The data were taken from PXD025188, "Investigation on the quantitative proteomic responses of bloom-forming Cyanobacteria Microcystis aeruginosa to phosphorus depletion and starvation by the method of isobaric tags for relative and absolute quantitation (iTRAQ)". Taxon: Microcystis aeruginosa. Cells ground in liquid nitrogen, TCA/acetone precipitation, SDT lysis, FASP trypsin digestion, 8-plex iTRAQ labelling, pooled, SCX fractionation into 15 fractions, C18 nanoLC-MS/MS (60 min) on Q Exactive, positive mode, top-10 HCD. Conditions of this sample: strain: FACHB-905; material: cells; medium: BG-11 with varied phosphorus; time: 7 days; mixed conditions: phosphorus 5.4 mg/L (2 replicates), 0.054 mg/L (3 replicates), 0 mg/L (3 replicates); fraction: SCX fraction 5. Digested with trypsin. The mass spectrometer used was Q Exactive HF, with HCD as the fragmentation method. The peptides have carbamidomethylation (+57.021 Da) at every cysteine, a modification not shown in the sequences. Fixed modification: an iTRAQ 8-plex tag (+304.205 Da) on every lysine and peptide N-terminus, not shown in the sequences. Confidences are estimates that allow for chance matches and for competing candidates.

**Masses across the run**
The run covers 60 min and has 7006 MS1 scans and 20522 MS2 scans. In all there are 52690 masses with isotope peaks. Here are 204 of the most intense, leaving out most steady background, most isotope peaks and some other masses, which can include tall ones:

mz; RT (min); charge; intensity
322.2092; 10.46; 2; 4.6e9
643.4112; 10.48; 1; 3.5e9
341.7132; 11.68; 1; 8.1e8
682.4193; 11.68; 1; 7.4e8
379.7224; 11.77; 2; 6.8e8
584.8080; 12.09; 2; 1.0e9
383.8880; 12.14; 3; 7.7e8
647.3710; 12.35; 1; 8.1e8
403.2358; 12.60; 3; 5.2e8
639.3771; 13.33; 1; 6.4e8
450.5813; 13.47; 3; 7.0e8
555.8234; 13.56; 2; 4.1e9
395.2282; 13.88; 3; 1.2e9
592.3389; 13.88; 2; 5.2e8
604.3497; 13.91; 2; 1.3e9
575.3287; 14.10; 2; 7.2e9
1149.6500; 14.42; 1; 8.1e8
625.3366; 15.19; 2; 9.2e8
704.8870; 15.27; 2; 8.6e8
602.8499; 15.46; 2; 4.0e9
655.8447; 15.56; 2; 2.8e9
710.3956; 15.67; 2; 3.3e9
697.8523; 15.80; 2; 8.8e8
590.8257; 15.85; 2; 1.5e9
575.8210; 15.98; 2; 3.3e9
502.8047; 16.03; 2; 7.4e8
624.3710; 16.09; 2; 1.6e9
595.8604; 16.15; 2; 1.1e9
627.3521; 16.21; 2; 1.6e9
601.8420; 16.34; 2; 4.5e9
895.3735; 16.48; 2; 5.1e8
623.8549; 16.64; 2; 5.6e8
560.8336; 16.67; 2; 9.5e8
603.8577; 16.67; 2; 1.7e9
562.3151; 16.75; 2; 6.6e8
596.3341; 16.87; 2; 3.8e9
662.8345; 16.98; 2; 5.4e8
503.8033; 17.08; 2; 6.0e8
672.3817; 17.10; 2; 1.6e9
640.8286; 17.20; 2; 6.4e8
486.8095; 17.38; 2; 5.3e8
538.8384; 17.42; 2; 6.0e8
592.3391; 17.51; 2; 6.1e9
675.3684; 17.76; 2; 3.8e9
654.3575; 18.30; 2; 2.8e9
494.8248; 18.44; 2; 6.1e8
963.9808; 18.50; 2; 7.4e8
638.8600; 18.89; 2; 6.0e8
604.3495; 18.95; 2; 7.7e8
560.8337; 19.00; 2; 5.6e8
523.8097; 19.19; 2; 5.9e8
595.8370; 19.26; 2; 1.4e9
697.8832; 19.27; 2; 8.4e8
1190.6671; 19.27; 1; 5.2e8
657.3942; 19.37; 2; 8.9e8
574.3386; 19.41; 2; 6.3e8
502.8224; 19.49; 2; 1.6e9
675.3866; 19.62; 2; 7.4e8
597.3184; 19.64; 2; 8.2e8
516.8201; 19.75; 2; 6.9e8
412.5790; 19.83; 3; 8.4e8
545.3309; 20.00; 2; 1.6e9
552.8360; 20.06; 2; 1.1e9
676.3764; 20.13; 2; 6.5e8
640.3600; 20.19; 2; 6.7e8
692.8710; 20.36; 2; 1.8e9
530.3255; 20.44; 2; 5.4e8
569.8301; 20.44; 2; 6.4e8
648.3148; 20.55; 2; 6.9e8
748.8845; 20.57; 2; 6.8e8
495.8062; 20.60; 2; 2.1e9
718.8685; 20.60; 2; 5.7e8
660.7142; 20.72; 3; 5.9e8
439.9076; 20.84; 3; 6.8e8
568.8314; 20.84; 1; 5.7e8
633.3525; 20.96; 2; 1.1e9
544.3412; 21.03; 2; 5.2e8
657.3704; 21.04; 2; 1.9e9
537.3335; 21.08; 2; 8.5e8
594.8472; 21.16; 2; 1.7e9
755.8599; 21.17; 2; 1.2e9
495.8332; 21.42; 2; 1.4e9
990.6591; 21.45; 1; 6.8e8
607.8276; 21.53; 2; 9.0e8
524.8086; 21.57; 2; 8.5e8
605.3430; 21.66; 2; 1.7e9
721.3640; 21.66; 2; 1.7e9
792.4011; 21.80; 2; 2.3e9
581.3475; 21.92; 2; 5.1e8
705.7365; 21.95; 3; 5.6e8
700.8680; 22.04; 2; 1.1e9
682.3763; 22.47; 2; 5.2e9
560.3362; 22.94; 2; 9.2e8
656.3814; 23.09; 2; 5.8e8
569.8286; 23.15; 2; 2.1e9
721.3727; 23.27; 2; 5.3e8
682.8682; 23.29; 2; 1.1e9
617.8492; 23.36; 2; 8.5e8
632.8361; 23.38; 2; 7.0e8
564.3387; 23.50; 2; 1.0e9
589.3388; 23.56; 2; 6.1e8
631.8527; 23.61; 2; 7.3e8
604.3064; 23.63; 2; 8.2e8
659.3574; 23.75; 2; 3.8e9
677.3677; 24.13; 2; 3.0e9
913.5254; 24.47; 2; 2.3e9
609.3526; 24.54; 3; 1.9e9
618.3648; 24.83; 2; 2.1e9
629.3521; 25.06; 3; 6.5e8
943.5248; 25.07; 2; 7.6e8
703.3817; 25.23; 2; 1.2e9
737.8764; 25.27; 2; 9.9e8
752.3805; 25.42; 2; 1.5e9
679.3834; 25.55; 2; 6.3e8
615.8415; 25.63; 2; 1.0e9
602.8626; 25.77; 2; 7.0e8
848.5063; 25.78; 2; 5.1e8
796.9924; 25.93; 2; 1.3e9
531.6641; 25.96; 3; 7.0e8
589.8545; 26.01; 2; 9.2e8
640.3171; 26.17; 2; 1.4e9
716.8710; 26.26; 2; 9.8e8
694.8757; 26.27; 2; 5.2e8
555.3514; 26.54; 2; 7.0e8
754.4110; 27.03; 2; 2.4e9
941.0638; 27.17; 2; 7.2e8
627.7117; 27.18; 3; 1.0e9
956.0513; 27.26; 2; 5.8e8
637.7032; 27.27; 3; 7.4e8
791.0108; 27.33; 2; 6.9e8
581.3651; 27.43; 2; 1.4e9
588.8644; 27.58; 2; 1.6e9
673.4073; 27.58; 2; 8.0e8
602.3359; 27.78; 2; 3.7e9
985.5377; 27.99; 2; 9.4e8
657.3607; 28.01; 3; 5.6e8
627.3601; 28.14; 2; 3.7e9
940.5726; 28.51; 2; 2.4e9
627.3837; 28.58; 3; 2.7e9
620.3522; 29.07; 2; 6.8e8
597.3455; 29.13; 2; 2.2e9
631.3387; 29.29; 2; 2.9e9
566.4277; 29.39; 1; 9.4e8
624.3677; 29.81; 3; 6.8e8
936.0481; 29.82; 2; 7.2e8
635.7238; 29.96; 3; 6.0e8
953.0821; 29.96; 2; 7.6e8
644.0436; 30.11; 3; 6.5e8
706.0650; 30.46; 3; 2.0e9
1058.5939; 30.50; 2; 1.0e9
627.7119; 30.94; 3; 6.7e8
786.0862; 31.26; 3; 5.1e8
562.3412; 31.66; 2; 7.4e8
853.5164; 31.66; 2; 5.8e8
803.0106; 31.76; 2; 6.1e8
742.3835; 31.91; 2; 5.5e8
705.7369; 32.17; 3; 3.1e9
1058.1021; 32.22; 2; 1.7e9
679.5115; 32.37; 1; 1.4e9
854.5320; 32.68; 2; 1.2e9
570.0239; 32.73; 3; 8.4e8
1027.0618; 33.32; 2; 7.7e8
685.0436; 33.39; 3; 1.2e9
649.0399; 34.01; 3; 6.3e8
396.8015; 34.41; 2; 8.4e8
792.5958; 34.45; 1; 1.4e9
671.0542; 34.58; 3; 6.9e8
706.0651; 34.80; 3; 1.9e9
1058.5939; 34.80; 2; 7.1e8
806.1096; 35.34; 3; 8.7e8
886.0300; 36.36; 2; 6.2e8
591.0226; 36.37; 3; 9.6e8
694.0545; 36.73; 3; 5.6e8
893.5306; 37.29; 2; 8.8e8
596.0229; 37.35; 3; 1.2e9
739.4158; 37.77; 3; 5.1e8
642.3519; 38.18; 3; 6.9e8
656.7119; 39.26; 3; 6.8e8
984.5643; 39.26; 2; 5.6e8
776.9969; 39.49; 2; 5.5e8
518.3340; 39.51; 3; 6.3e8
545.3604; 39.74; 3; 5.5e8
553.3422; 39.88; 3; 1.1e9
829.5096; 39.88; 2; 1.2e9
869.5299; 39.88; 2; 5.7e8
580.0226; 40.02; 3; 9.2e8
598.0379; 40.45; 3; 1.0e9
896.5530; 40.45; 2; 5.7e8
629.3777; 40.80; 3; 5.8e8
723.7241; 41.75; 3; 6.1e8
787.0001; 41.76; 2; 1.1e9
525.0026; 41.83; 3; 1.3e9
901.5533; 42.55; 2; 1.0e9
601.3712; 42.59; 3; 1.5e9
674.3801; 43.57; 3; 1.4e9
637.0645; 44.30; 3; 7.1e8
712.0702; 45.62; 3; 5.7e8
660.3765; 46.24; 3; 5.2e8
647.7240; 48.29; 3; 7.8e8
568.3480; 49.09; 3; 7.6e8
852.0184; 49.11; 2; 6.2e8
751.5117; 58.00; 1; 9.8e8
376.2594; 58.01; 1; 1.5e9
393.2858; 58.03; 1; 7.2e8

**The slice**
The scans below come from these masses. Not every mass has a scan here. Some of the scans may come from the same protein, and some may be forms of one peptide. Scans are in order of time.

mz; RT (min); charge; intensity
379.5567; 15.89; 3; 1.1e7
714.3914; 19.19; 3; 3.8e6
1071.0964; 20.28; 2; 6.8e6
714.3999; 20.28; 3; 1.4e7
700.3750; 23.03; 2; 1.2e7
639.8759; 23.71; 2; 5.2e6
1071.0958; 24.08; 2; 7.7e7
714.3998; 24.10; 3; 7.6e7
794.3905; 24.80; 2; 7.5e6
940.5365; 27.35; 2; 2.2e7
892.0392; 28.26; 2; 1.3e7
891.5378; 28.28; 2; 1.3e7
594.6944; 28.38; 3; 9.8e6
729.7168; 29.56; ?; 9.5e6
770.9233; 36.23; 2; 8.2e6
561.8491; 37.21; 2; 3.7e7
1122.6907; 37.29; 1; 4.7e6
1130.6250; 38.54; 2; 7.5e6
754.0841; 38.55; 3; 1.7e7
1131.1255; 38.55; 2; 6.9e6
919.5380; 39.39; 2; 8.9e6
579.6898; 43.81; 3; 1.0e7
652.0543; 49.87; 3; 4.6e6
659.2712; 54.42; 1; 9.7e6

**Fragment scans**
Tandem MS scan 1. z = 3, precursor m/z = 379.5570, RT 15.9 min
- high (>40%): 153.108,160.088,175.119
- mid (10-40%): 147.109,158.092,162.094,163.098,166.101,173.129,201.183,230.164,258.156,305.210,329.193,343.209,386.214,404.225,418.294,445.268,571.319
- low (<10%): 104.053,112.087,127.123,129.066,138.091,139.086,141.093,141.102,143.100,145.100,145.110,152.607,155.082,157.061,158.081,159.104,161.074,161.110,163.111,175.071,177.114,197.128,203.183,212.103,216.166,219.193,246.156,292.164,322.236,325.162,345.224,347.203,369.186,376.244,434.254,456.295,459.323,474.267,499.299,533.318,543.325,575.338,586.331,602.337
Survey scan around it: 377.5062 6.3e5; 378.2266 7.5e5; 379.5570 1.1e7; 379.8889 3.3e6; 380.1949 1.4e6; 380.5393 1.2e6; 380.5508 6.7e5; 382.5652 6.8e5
Best match: IDSLGTAR, probability 99%
Protein: Chaperonin GroEL (groEL1, B0JUI2)
Interpreted peaks:
immonium R-NH3: 112.09
y1-NH3: 158.09
y1: 175.12
y2: 246.16
tag ion: 305.21
y3-H2O: 329.19
y3: 347.20
y4-H2O: 386.21
y4: 404.23
b1: 418.29
y5-H2O: 499.30
b2: 533.32
y6-H2O: 586.33

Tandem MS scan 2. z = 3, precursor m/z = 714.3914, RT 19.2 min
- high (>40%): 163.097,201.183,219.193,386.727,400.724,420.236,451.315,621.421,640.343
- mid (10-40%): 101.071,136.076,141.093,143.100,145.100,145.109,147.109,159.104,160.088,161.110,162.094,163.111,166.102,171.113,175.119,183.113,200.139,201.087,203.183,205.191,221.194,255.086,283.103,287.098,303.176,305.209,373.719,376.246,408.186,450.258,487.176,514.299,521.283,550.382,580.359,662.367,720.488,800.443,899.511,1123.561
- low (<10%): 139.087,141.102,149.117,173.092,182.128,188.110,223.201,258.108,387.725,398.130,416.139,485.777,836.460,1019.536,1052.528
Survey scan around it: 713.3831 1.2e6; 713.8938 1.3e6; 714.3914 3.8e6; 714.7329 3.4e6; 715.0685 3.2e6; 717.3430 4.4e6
Best match: DTTTIVAEGNDVAVK, probability 90%
Protein: Chaperonin GroEL (groEL1, B0JUI2)
Interpreted peaks:
tag ion: 305.21
b1: 420.24
y1: 451.32
b2: 521.28
y2: 550.38
y3: 621.42
y4: 720.49
b5: 836.46

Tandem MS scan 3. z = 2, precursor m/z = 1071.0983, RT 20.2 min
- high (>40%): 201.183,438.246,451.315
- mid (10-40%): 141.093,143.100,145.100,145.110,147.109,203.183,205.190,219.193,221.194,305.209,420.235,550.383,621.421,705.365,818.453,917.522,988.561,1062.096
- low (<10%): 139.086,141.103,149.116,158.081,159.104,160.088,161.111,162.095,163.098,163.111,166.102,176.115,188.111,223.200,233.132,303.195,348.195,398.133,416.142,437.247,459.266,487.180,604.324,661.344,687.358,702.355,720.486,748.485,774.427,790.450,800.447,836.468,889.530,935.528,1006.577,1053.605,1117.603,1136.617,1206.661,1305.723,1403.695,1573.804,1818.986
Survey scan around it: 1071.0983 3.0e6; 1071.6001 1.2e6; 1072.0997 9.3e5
The same neutral mass as scan 2, in a different charge state. The peaks in common include scan 2's b1, b5, y1, y2, y3 and y4.
Best match: DTTTIVAEGNDVAVK, probability 99%
Protein: Chaperonin GroEL (groEL1, B0JUI2)
Interpreted peaks:
tag ion: 305.21
b1: 420.24
y1: 451.32
y2: 550.38
b3-H2O: 604.32
y3: 621.42
b4-H2O: 705.37
y4: 720.49
b5-H2O: 818.45
b5: 836.47
b6-H2O: 917.52
b6: 935.53
b7-H2O: 988.56
b7: 1006.58
precursor-H2O++: 1062.10
b8-H2O: 1117.60
y9: 1206.66
y10: 1305.72
b11-H2O: 1403.70
b13-H2O: 1573.80

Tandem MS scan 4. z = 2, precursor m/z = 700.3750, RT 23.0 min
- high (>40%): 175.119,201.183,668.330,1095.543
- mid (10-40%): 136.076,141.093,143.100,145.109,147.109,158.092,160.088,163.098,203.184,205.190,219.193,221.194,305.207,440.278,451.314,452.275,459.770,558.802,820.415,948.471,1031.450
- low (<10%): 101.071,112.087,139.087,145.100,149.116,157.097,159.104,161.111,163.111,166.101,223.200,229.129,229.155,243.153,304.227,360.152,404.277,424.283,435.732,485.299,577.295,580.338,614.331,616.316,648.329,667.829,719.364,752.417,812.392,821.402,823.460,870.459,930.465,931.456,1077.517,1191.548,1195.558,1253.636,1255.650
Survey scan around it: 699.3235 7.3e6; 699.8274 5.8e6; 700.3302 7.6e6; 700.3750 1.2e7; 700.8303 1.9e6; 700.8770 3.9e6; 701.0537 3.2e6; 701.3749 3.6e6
Best match: FQTAASLSDR, probability 99%
Protein: Transcriptional regulator (MAE_54580, B0JGL4)
Interpreted peaks:
immonium Q: 101.07
immonium R-NH3: 112.09
y1-NH3: 158.09
y1: 175.12
y3-NH3: 360.15
a1: 424.28
b1: 452.28
y5: 577.30
b2: 580.34
y6: 648.33
y7: 719.36
b4: 752.42
y8: 820.42
b5: 823.46
y9-H2O: 930.47
y9-NH3: 931.46
y9: 948.47

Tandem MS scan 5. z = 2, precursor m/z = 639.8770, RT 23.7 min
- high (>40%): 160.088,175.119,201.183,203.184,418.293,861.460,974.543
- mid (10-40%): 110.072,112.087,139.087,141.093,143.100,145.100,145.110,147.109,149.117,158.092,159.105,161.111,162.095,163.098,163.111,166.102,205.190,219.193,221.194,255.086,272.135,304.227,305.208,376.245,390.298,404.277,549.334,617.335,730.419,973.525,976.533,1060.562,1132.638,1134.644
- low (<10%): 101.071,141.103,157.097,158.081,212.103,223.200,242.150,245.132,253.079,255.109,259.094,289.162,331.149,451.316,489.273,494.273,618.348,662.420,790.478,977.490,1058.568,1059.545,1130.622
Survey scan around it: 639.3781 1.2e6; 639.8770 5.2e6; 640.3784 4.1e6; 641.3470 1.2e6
Best match: LMLQTVNR, probability 99%
Protein: GUN4-like domain-containing protein (MAE_13520, B0JTY6)
Interpreted peaks:
immonium Q: 101.07
immonium R-NH3: 112.09
y1-NH3: 158.09
y1: 175.12
y2-NH3: 272.14
y2: 289.16
a1: 390.30
b1: 418.29
y4: 489.27
b2: 549.33
y5: 617.34
b3: 662.42
y6: 730.42
b4: 790.48
y7: 861.46

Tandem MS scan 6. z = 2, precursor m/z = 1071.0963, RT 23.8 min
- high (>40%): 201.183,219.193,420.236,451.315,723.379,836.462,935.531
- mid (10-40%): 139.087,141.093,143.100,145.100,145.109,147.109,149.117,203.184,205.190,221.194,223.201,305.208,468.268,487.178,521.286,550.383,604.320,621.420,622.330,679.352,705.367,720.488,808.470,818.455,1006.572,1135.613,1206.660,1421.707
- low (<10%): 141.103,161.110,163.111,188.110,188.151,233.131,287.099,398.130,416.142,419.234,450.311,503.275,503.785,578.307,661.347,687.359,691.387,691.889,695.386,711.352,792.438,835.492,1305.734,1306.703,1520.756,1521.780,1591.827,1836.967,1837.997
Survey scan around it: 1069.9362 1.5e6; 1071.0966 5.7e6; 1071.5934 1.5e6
Same precursor as scan 3, but 4 min later. Shared peaks include that scan's b6, b7, y1, y2, y3, y4, y9 and y10.
Best match: DTTTIVAEGNDVAVK, probability 99%
Protein: Chaperonin GroEL (groEL1, B0JUI2)
Interpreted peaks:
int. GND: 287.10
int. EGND: 416.14
b1: 420.24
y1: 451.32
b2-H2O: 503.28
b2: 521.29
y2: 550.38
b3-H2O: 604.32
y3: 621.42
b3: 622.33
a4: 695.39
b4-H2O: 705.37
y4: 720.49
b4: 723.38
a5: 808.47
b5-H2O: 818.46
b5: 836.46
b6: 935.53
b7: 1006.57
b8: 1135.61
y9: 1206.66
y10: 1305.73
b11: 1421.71
b12: 1520.76
b13: 1591.83

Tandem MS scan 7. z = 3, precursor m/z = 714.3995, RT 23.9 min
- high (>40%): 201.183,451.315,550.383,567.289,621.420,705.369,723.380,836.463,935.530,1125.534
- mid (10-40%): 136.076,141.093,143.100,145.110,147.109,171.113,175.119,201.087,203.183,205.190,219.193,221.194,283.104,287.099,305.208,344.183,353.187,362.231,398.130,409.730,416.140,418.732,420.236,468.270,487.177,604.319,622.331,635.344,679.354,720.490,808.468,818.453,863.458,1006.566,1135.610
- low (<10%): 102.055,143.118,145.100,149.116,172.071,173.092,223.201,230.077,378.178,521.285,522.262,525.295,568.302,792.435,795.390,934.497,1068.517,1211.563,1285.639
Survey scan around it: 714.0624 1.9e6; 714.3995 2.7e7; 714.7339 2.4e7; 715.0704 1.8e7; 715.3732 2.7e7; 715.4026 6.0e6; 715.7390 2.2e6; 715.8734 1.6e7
The same neutral mass as scan 6, at another charge and at about the same time. The peaks in common include that scan's b5, b6, b7, b8, y1, y2, y3 and y4.
Best match: DTTTIVAEGNDVAVK, probability 99%
Protein: Chaperonin GroEL (groEL1, B0JUI2)
Interpreted peaks:
immonium E: 102.06
int. VA-CO: 143.12
int. VA: 171.11
int. GN: 172.07
int. AE-CO: 173.09
int. AE: 201.09
int. ND: 230.08
int. GND: 287.10
tag ion: 305.21
int. EGND: 416.14
b1: 420.24
y1: 451.32
b2: 521.29
y2: 550.38
b3-H2O: 604.32
y3: 621.42
b3: 622.33
b4-H2O: 705.37
y4: 720.49
b4: 723.38
a5: 808.47
b5-H2O: 818.45
b5: 836.46
b6: 935.53
b7: 1006.57
b8: 1135.61
Looks chimeric with: GCLIDATYGR (2+), giving y1 175.12, b2 522.26, y5 567.29, b3 635.34, y7 795.39, b5 863.46, b6 934.50

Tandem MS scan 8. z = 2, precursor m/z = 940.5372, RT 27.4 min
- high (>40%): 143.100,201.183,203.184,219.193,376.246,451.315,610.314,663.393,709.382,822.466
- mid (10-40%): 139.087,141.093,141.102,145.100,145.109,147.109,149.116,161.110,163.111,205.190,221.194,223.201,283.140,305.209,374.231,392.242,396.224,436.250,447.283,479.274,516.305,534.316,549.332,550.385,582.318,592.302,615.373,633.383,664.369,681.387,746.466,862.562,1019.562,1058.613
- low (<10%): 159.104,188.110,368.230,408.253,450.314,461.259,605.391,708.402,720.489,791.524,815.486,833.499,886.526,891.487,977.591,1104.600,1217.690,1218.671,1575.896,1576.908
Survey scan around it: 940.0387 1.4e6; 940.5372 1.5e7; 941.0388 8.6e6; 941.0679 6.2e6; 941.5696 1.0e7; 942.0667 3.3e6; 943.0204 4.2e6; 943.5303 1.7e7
Best match: SSMVIPANIPDK, probability 99%
Protein: D-alanine--D-alanine ligase (ddl, B0JHC1)
Interpreted peaks:
int. PAN: 283.14
tag ion: 305.21
b1: 392.24
int. IPAN: 396.22
y1: 451.32
b2-H2O: 461.26
b2: 479.27
a3: 582.32
b3-H2O: 592.30
b3: 610.31
y3: 663.39
a4: 681.39
b4: 709.38
b5: 822.47
y7: 1058.61
b8: 1104.60
b9: 1217.69

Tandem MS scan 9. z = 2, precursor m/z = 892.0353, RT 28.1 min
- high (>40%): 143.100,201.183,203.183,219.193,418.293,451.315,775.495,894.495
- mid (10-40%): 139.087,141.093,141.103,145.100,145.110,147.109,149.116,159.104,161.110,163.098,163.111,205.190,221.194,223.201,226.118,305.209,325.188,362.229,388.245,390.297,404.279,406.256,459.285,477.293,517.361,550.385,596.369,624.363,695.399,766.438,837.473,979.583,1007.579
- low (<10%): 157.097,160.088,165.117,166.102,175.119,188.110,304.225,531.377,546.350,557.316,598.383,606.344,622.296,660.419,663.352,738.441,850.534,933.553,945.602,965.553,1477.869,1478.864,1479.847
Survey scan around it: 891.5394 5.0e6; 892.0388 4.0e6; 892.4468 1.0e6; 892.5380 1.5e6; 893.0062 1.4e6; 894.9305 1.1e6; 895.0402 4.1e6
Best match: TAFAAAGLPQVK as its M+1 isotope, probability 99%
Protein: D-alanine--D-alanine ligase (ddl, B0JHC1)
Interpreted peaks:
tag ion: 305.21
int. PQV: 325.19
b1: 406.26
y1: 451.32
b2-H2O: 459.29
b2: 477.29
y2: 550.39
a3: 596.37
b3: 624.36
b4: 695.40
a5: 738.44
b5: 766.44
y4: 775.50
b6: 837.47
b7: 894.50
y6: 945.60
a8: 979.58
b8: 1007.58

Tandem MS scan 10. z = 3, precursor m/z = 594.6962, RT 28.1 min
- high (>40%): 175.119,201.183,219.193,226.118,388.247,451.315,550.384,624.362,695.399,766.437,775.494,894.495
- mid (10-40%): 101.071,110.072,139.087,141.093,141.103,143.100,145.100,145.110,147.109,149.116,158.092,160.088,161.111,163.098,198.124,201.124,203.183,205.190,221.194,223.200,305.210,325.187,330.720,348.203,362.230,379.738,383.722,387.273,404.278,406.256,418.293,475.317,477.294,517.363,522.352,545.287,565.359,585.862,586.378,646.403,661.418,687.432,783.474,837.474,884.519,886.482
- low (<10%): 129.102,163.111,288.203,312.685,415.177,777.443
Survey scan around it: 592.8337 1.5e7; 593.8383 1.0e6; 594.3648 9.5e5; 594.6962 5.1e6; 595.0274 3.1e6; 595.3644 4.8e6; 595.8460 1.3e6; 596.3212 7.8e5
Best match: TAFAAAGLPQVK, probability 99%
Protein: D-alanine--D-alanine ligase (ddl, B0JHC1)
Interpreted peaks:
immonium Q: 101.07
tag ion: 305.21
int. PQV: 325.19
y4-NH3++: 379.74
y4++: 388.25
b1: 406.26
y1: 451.32
b2: 477.29
y2: 550.38
b3: 624.36
y3-NH3: 661.42
b4: 695.40
b5: 766.44
y4: 775.49
b6: 837.47
b7: 894.50

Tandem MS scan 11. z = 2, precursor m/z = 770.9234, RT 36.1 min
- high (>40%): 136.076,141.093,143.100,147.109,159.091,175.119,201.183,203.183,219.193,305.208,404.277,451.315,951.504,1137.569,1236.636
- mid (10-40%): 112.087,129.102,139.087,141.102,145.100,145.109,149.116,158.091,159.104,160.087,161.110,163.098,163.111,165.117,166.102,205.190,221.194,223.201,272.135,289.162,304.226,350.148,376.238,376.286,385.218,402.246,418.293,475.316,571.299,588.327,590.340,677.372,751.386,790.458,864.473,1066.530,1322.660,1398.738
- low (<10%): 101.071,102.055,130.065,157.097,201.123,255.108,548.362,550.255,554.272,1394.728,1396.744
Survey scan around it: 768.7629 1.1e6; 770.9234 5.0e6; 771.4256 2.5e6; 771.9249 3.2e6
Best match: VADSIYWLNR, probability 99%
Protein: DUF403 domain-containing protein (MAE_33600, B0JM97)
Interpreted peaks:
immonium R-NH3: 112.09
immonium Y: 136.08
y1-NH3: 158.09
immonium W: 159.09
y1: 175.12
int. SI: 201.12
y2-NH3: 272.14
y2: 289.16
int. YW: 350.15
a1: 376.29
y3-NH3: 385.22
y3: 402.25
b1: 404.28
b2: 475.32
y4-NH3: 571.30
y4: 588.33
b3: 590.34
b4: 677.37
y5: 751.39
b5: 790.46
y6: 864.47
y7: 951.50
y8: 1066.53
y9: 1137.57

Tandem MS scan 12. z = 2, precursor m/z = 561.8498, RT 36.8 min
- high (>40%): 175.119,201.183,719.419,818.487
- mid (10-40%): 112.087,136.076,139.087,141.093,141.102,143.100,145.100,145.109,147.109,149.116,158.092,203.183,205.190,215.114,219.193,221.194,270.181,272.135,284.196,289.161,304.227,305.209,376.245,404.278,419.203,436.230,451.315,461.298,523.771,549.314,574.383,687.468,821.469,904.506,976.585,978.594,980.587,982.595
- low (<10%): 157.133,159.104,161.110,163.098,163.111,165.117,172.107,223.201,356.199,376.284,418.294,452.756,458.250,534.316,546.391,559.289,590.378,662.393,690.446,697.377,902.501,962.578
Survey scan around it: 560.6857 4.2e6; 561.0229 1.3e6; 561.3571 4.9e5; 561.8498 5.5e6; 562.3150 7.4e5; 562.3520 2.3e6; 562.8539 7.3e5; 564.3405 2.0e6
Best match: VGLLFGGR, probability 99%
Protein: D-alanine--D-alanine ligase (ddl, B0JHC1)
Interpreted peaks:
immonium R-NH3: 112.09
y1-NH3: 158.09
y1: 175.12
y2-NH3: 215.11
y3-NH3: 272.14
int. GLL: 284.20
y3: 289.16
a1: 376.28
b1: 404.28
y4-NH3: 419.20
y4: 436.23
b2: 461.30
a3: 546.39
y5: 549.31
b3: 574.38
y6: 662.39
b4: 687.47
y7: 719.42

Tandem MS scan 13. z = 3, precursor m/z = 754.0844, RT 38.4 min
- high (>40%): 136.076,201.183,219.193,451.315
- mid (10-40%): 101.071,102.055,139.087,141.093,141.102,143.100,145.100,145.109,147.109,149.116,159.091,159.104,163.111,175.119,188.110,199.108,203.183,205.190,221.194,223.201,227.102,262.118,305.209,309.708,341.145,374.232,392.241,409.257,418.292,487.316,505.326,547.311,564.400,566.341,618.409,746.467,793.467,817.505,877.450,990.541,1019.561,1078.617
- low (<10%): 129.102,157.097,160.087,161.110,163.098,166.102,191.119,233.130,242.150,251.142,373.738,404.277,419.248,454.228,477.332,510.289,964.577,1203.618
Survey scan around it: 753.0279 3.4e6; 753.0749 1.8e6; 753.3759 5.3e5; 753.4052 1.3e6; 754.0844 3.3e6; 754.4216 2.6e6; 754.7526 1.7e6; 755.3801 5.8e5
Best match: SILQAFNYPENLDK, probability 99%
Protein: D-alanine--D-alanine ligase (ddl, B0JHC1)
Interpreted peaks:
immonium Q: 101.07
immonium E: 102.06
immonium Y: 136.08
tag ion: 305.21
int. PEN: 341.15
b1: 392.24
y1: 451.32
int. PENL: 454.23
a2: 477.33
b2-H2O: 487.32
b2: 505.33
y6++: 510.29
y2: 566.34
b3: 618.41
b4: 746.47
y4: 793.47
b5: 817.51
b6: 964.58
y6: 1019.56
b7: 1078.62

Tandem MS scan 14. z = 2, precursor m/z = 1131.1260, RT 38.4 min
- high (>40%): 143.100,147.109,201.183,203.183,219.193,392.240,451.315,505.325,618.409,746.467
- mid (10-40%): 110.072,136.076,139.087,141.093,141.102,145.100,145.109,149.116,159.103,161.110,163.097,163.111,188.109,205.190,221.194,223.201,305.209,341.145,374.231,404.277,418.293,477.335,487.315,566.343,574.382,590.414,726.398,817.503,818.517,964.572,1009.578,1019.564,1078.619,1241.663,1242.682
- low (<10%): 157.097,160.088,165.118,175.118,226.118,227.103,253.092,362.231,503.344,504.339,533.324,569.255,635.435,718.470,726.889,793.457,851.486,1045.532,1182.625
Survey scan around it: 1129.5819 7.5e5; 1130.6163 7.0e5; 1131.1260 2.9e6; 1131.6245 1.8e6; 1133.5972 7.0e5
Best match: SILQAFNYPENLDK as its M+1 isotope, probability 99%
Protein: D-alanine--D-alanine ligase (ddl, B0JHC1)
Interpreted peaks:
immonium Y: 136.08
tag ion: 305.21
int. PEN: 341.15
b1: 392.24
y1: 451.32
a2: 477.34
b2-H2O: 487.32
b2: 505.33
y2: 566.34
int. PENLD: 569.26
a3: 590.41
b3: 618.41
a4: 718.47
b4: 746.47
b5: 817.50
b6: 964.57
y6: 1019.56
b7: 1078.62
y7: 1182.63
b8: 1241.66

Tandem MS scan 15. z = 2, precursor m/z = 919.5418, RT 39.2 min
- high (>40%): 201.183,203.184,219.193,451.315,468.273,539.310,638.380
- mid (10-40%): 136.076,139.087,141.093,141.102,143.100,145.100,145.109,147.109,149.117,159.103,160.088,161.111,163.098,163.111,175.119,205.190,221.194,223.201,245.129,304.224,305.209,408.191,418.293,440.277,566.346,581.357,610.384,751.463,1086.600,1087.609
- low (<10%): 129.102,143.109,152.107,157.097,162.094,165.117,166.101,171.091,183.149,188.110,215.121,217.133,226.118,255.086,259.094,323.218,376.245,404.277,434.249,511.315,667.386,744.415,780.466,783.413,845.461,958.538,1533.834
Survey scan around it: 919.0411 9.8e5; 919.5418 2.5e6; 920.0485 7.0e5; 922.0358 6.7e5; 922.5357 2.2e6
Best match: YAVIPFYIDK as its M+1 isotope, probability 99%
Protein: D-alanine--D-alanine ligase (ddl, B0JHC1)
Interpreted peaks:
immonium Y: 136.08
tag ion: 305.21
int. PFY: 408.19
a1: 440.28
y1: 451.32
b1: 468.27
a2: 511.32
b2: 539.31
y2: 566.35
a3: 610.38
b3: 638.38
b4: 751.46
y6: 1086.60
y6 13C: 1087.61

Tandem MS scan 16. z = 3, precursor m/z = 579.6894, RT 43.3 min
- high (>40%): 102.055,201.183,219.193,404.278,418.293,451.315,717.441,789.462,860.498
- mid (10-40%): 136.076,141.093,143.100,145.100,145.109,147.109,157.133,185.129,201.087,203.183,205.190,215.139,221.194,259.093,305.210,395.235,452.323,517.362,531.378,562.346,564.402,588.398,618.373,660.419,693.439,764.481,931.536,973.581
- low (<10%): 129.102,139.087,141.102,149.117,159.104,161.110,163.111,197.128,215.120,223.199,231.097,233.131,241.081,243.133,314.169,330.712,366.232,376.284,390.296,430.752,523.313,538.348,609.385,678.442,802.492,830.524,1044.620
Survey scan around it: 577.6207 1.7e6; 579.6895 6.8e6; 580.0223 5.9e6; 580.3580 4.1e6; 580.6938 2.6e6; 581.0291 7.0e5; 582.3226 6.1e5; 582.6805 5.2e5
Best match: LIEEALALEK, probability 99%
Protein: 3-methyl-2-oxobutanoate hydroxymethyltransferase (panB, B0JGU8)
Interpreted peaks:
immonium E: 102.06
tag ion: 305.21
int. EAL: 314.17
a1: 390.30
b1: 418.29
y1: 451.32
b2: 531.38
y2-H2O: 562.35
b3: 660.42
y3: 693.44
y4: 764.48
b4: 789.46
b5: 860.50
b6: 973.58
b7: 1044.62

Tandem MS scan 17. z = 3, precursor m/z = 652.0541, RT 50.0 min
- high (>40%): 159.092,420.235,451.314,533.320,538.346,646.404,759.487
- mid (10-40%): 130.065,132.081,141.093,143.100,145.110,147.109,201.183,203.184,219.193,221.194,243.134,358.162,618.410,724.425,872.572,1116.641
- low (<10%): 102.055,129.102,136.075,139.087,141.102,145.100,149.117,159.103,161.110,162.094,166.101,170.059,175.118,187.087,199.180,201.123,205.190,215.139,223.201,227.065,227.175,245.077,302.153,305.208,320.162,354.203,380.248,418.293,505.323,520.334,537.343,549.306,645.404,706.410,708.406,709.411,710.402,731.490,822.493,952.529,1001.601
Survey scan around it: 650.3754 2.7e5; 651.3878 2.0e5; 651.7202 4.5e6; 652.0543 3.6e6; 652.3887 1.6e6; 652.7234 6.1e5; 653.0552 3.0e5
Best match: DLLIIEDLWSK as its M+1 isotope, probability 99%
Protein: GUN4-like domain-containing protein (MAE_13520, B0JTY6)
Interpreted peaks:
immonium E: 102.06
immonium W: 159.09
int. LL-CO: 199.18
int. IE-CO: 215.14
int. ED-H2O: 227.07
int. LL: 227.18
int. IE: 243.13
int. ED: 245.08
tag ion: 305.21
y3-NH3++: 354.20
b1: 420.24
y1: 451.31
a2: 505.32
y2-H2O: 520.33
b2: 533.32
y2: 538.35
a3: 618.41
b3: 646.40
y3-H2O: 706.41
y3: 724.43
a4: 731.49
b4: 759.49
b5: 872.57
y5: 952.53
b6: 1001.60
b7: 1116.64

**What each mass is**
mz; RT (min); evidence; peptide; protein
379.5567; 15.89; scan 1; IDSLGTAR; groEL1
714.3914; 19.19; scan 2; DTTTIVAEGNDVAVK; groEL1
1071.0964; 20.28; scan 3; DTTTIVAEGNDVAVK; groEL1
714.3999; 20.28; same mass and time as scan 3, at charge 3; DTTTIVAEGNDVAVK; groEL1
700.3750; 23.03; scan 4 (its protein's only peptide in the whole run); FQTAASLSDR; Transcriptional regulator (B0JGL4) (rests on one peptide)
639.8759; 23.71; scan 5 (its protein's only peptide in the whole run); LMLQTVNR; GUN4-like domain-containing protein (B0JTY6) (rests on one peptide)
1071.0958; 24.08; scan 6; DTTTIVAEGNDVAVK; groEL1
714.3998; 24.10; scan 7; DTTTIVAEGNDVAVK; groEL1
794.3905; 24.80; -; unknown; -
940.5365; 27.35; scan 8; SSMVIPANIPDK; ddl
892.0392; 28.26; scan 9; TAFAAAGLPQVK as its M+1 isotope; ddl
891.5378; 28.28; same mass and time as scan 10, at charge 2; TAFAAAGLPQVK; ddl
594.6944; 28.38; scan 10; TAFAAAGLPQVK; ddl
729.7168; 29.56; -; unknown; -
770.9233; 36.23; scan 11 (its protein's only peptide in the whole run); VADSIYWLNR; DUF403 domain-containing protein (B0JM97) (rests on one peptide)
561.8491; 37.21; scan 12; VGLLFGGR; ddl
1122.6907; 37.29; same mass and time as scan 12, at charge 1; VGLLFGGR; ddl
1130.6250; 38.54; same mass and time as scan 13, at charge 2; SILQAFNYPENLDK; ddl
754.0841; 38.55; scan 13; SILQAFNYPENLDK; ddl
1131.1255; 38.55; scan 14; SILQAFNYPENLDK as its M+1 isotope; ddl
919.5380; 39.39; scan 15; YAVIPFYIDK as its M+1 isotope; ddl
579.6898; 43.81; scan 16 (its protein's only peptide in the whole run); LIEEALALEK; panB (rests on one peptide)
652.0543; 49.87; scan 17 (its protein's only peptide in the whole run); DLLIIEDLWSK as its M+1 isotope; GUN4-like domain-containing protein (B0JTY6) (rests on one peptide)
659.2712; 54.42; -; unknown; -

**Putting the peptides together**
- Scans 1, 2, 3, 6 and 7: 2 peptides of Chaperonin GroEL (groEL1, B0JUI2). These scans cover residues 313-320 and 327-341 of its 541 residues.
- Scans 5 and 17: 2 peptides of GUN4-like domain-containing protein (MAE_13520, B0JTY6). These scans cover residues 75-82 and 100-110 of its 198 residues.
- Scans 8, 9, 10, 12, 13, 14 and 15: 5 peptides of D-alanine--D-alanine ligase (ddl, B0JHC1). These scans cover residues 6-13, 26-49, 136-147 and 261-272 of its 352 residues.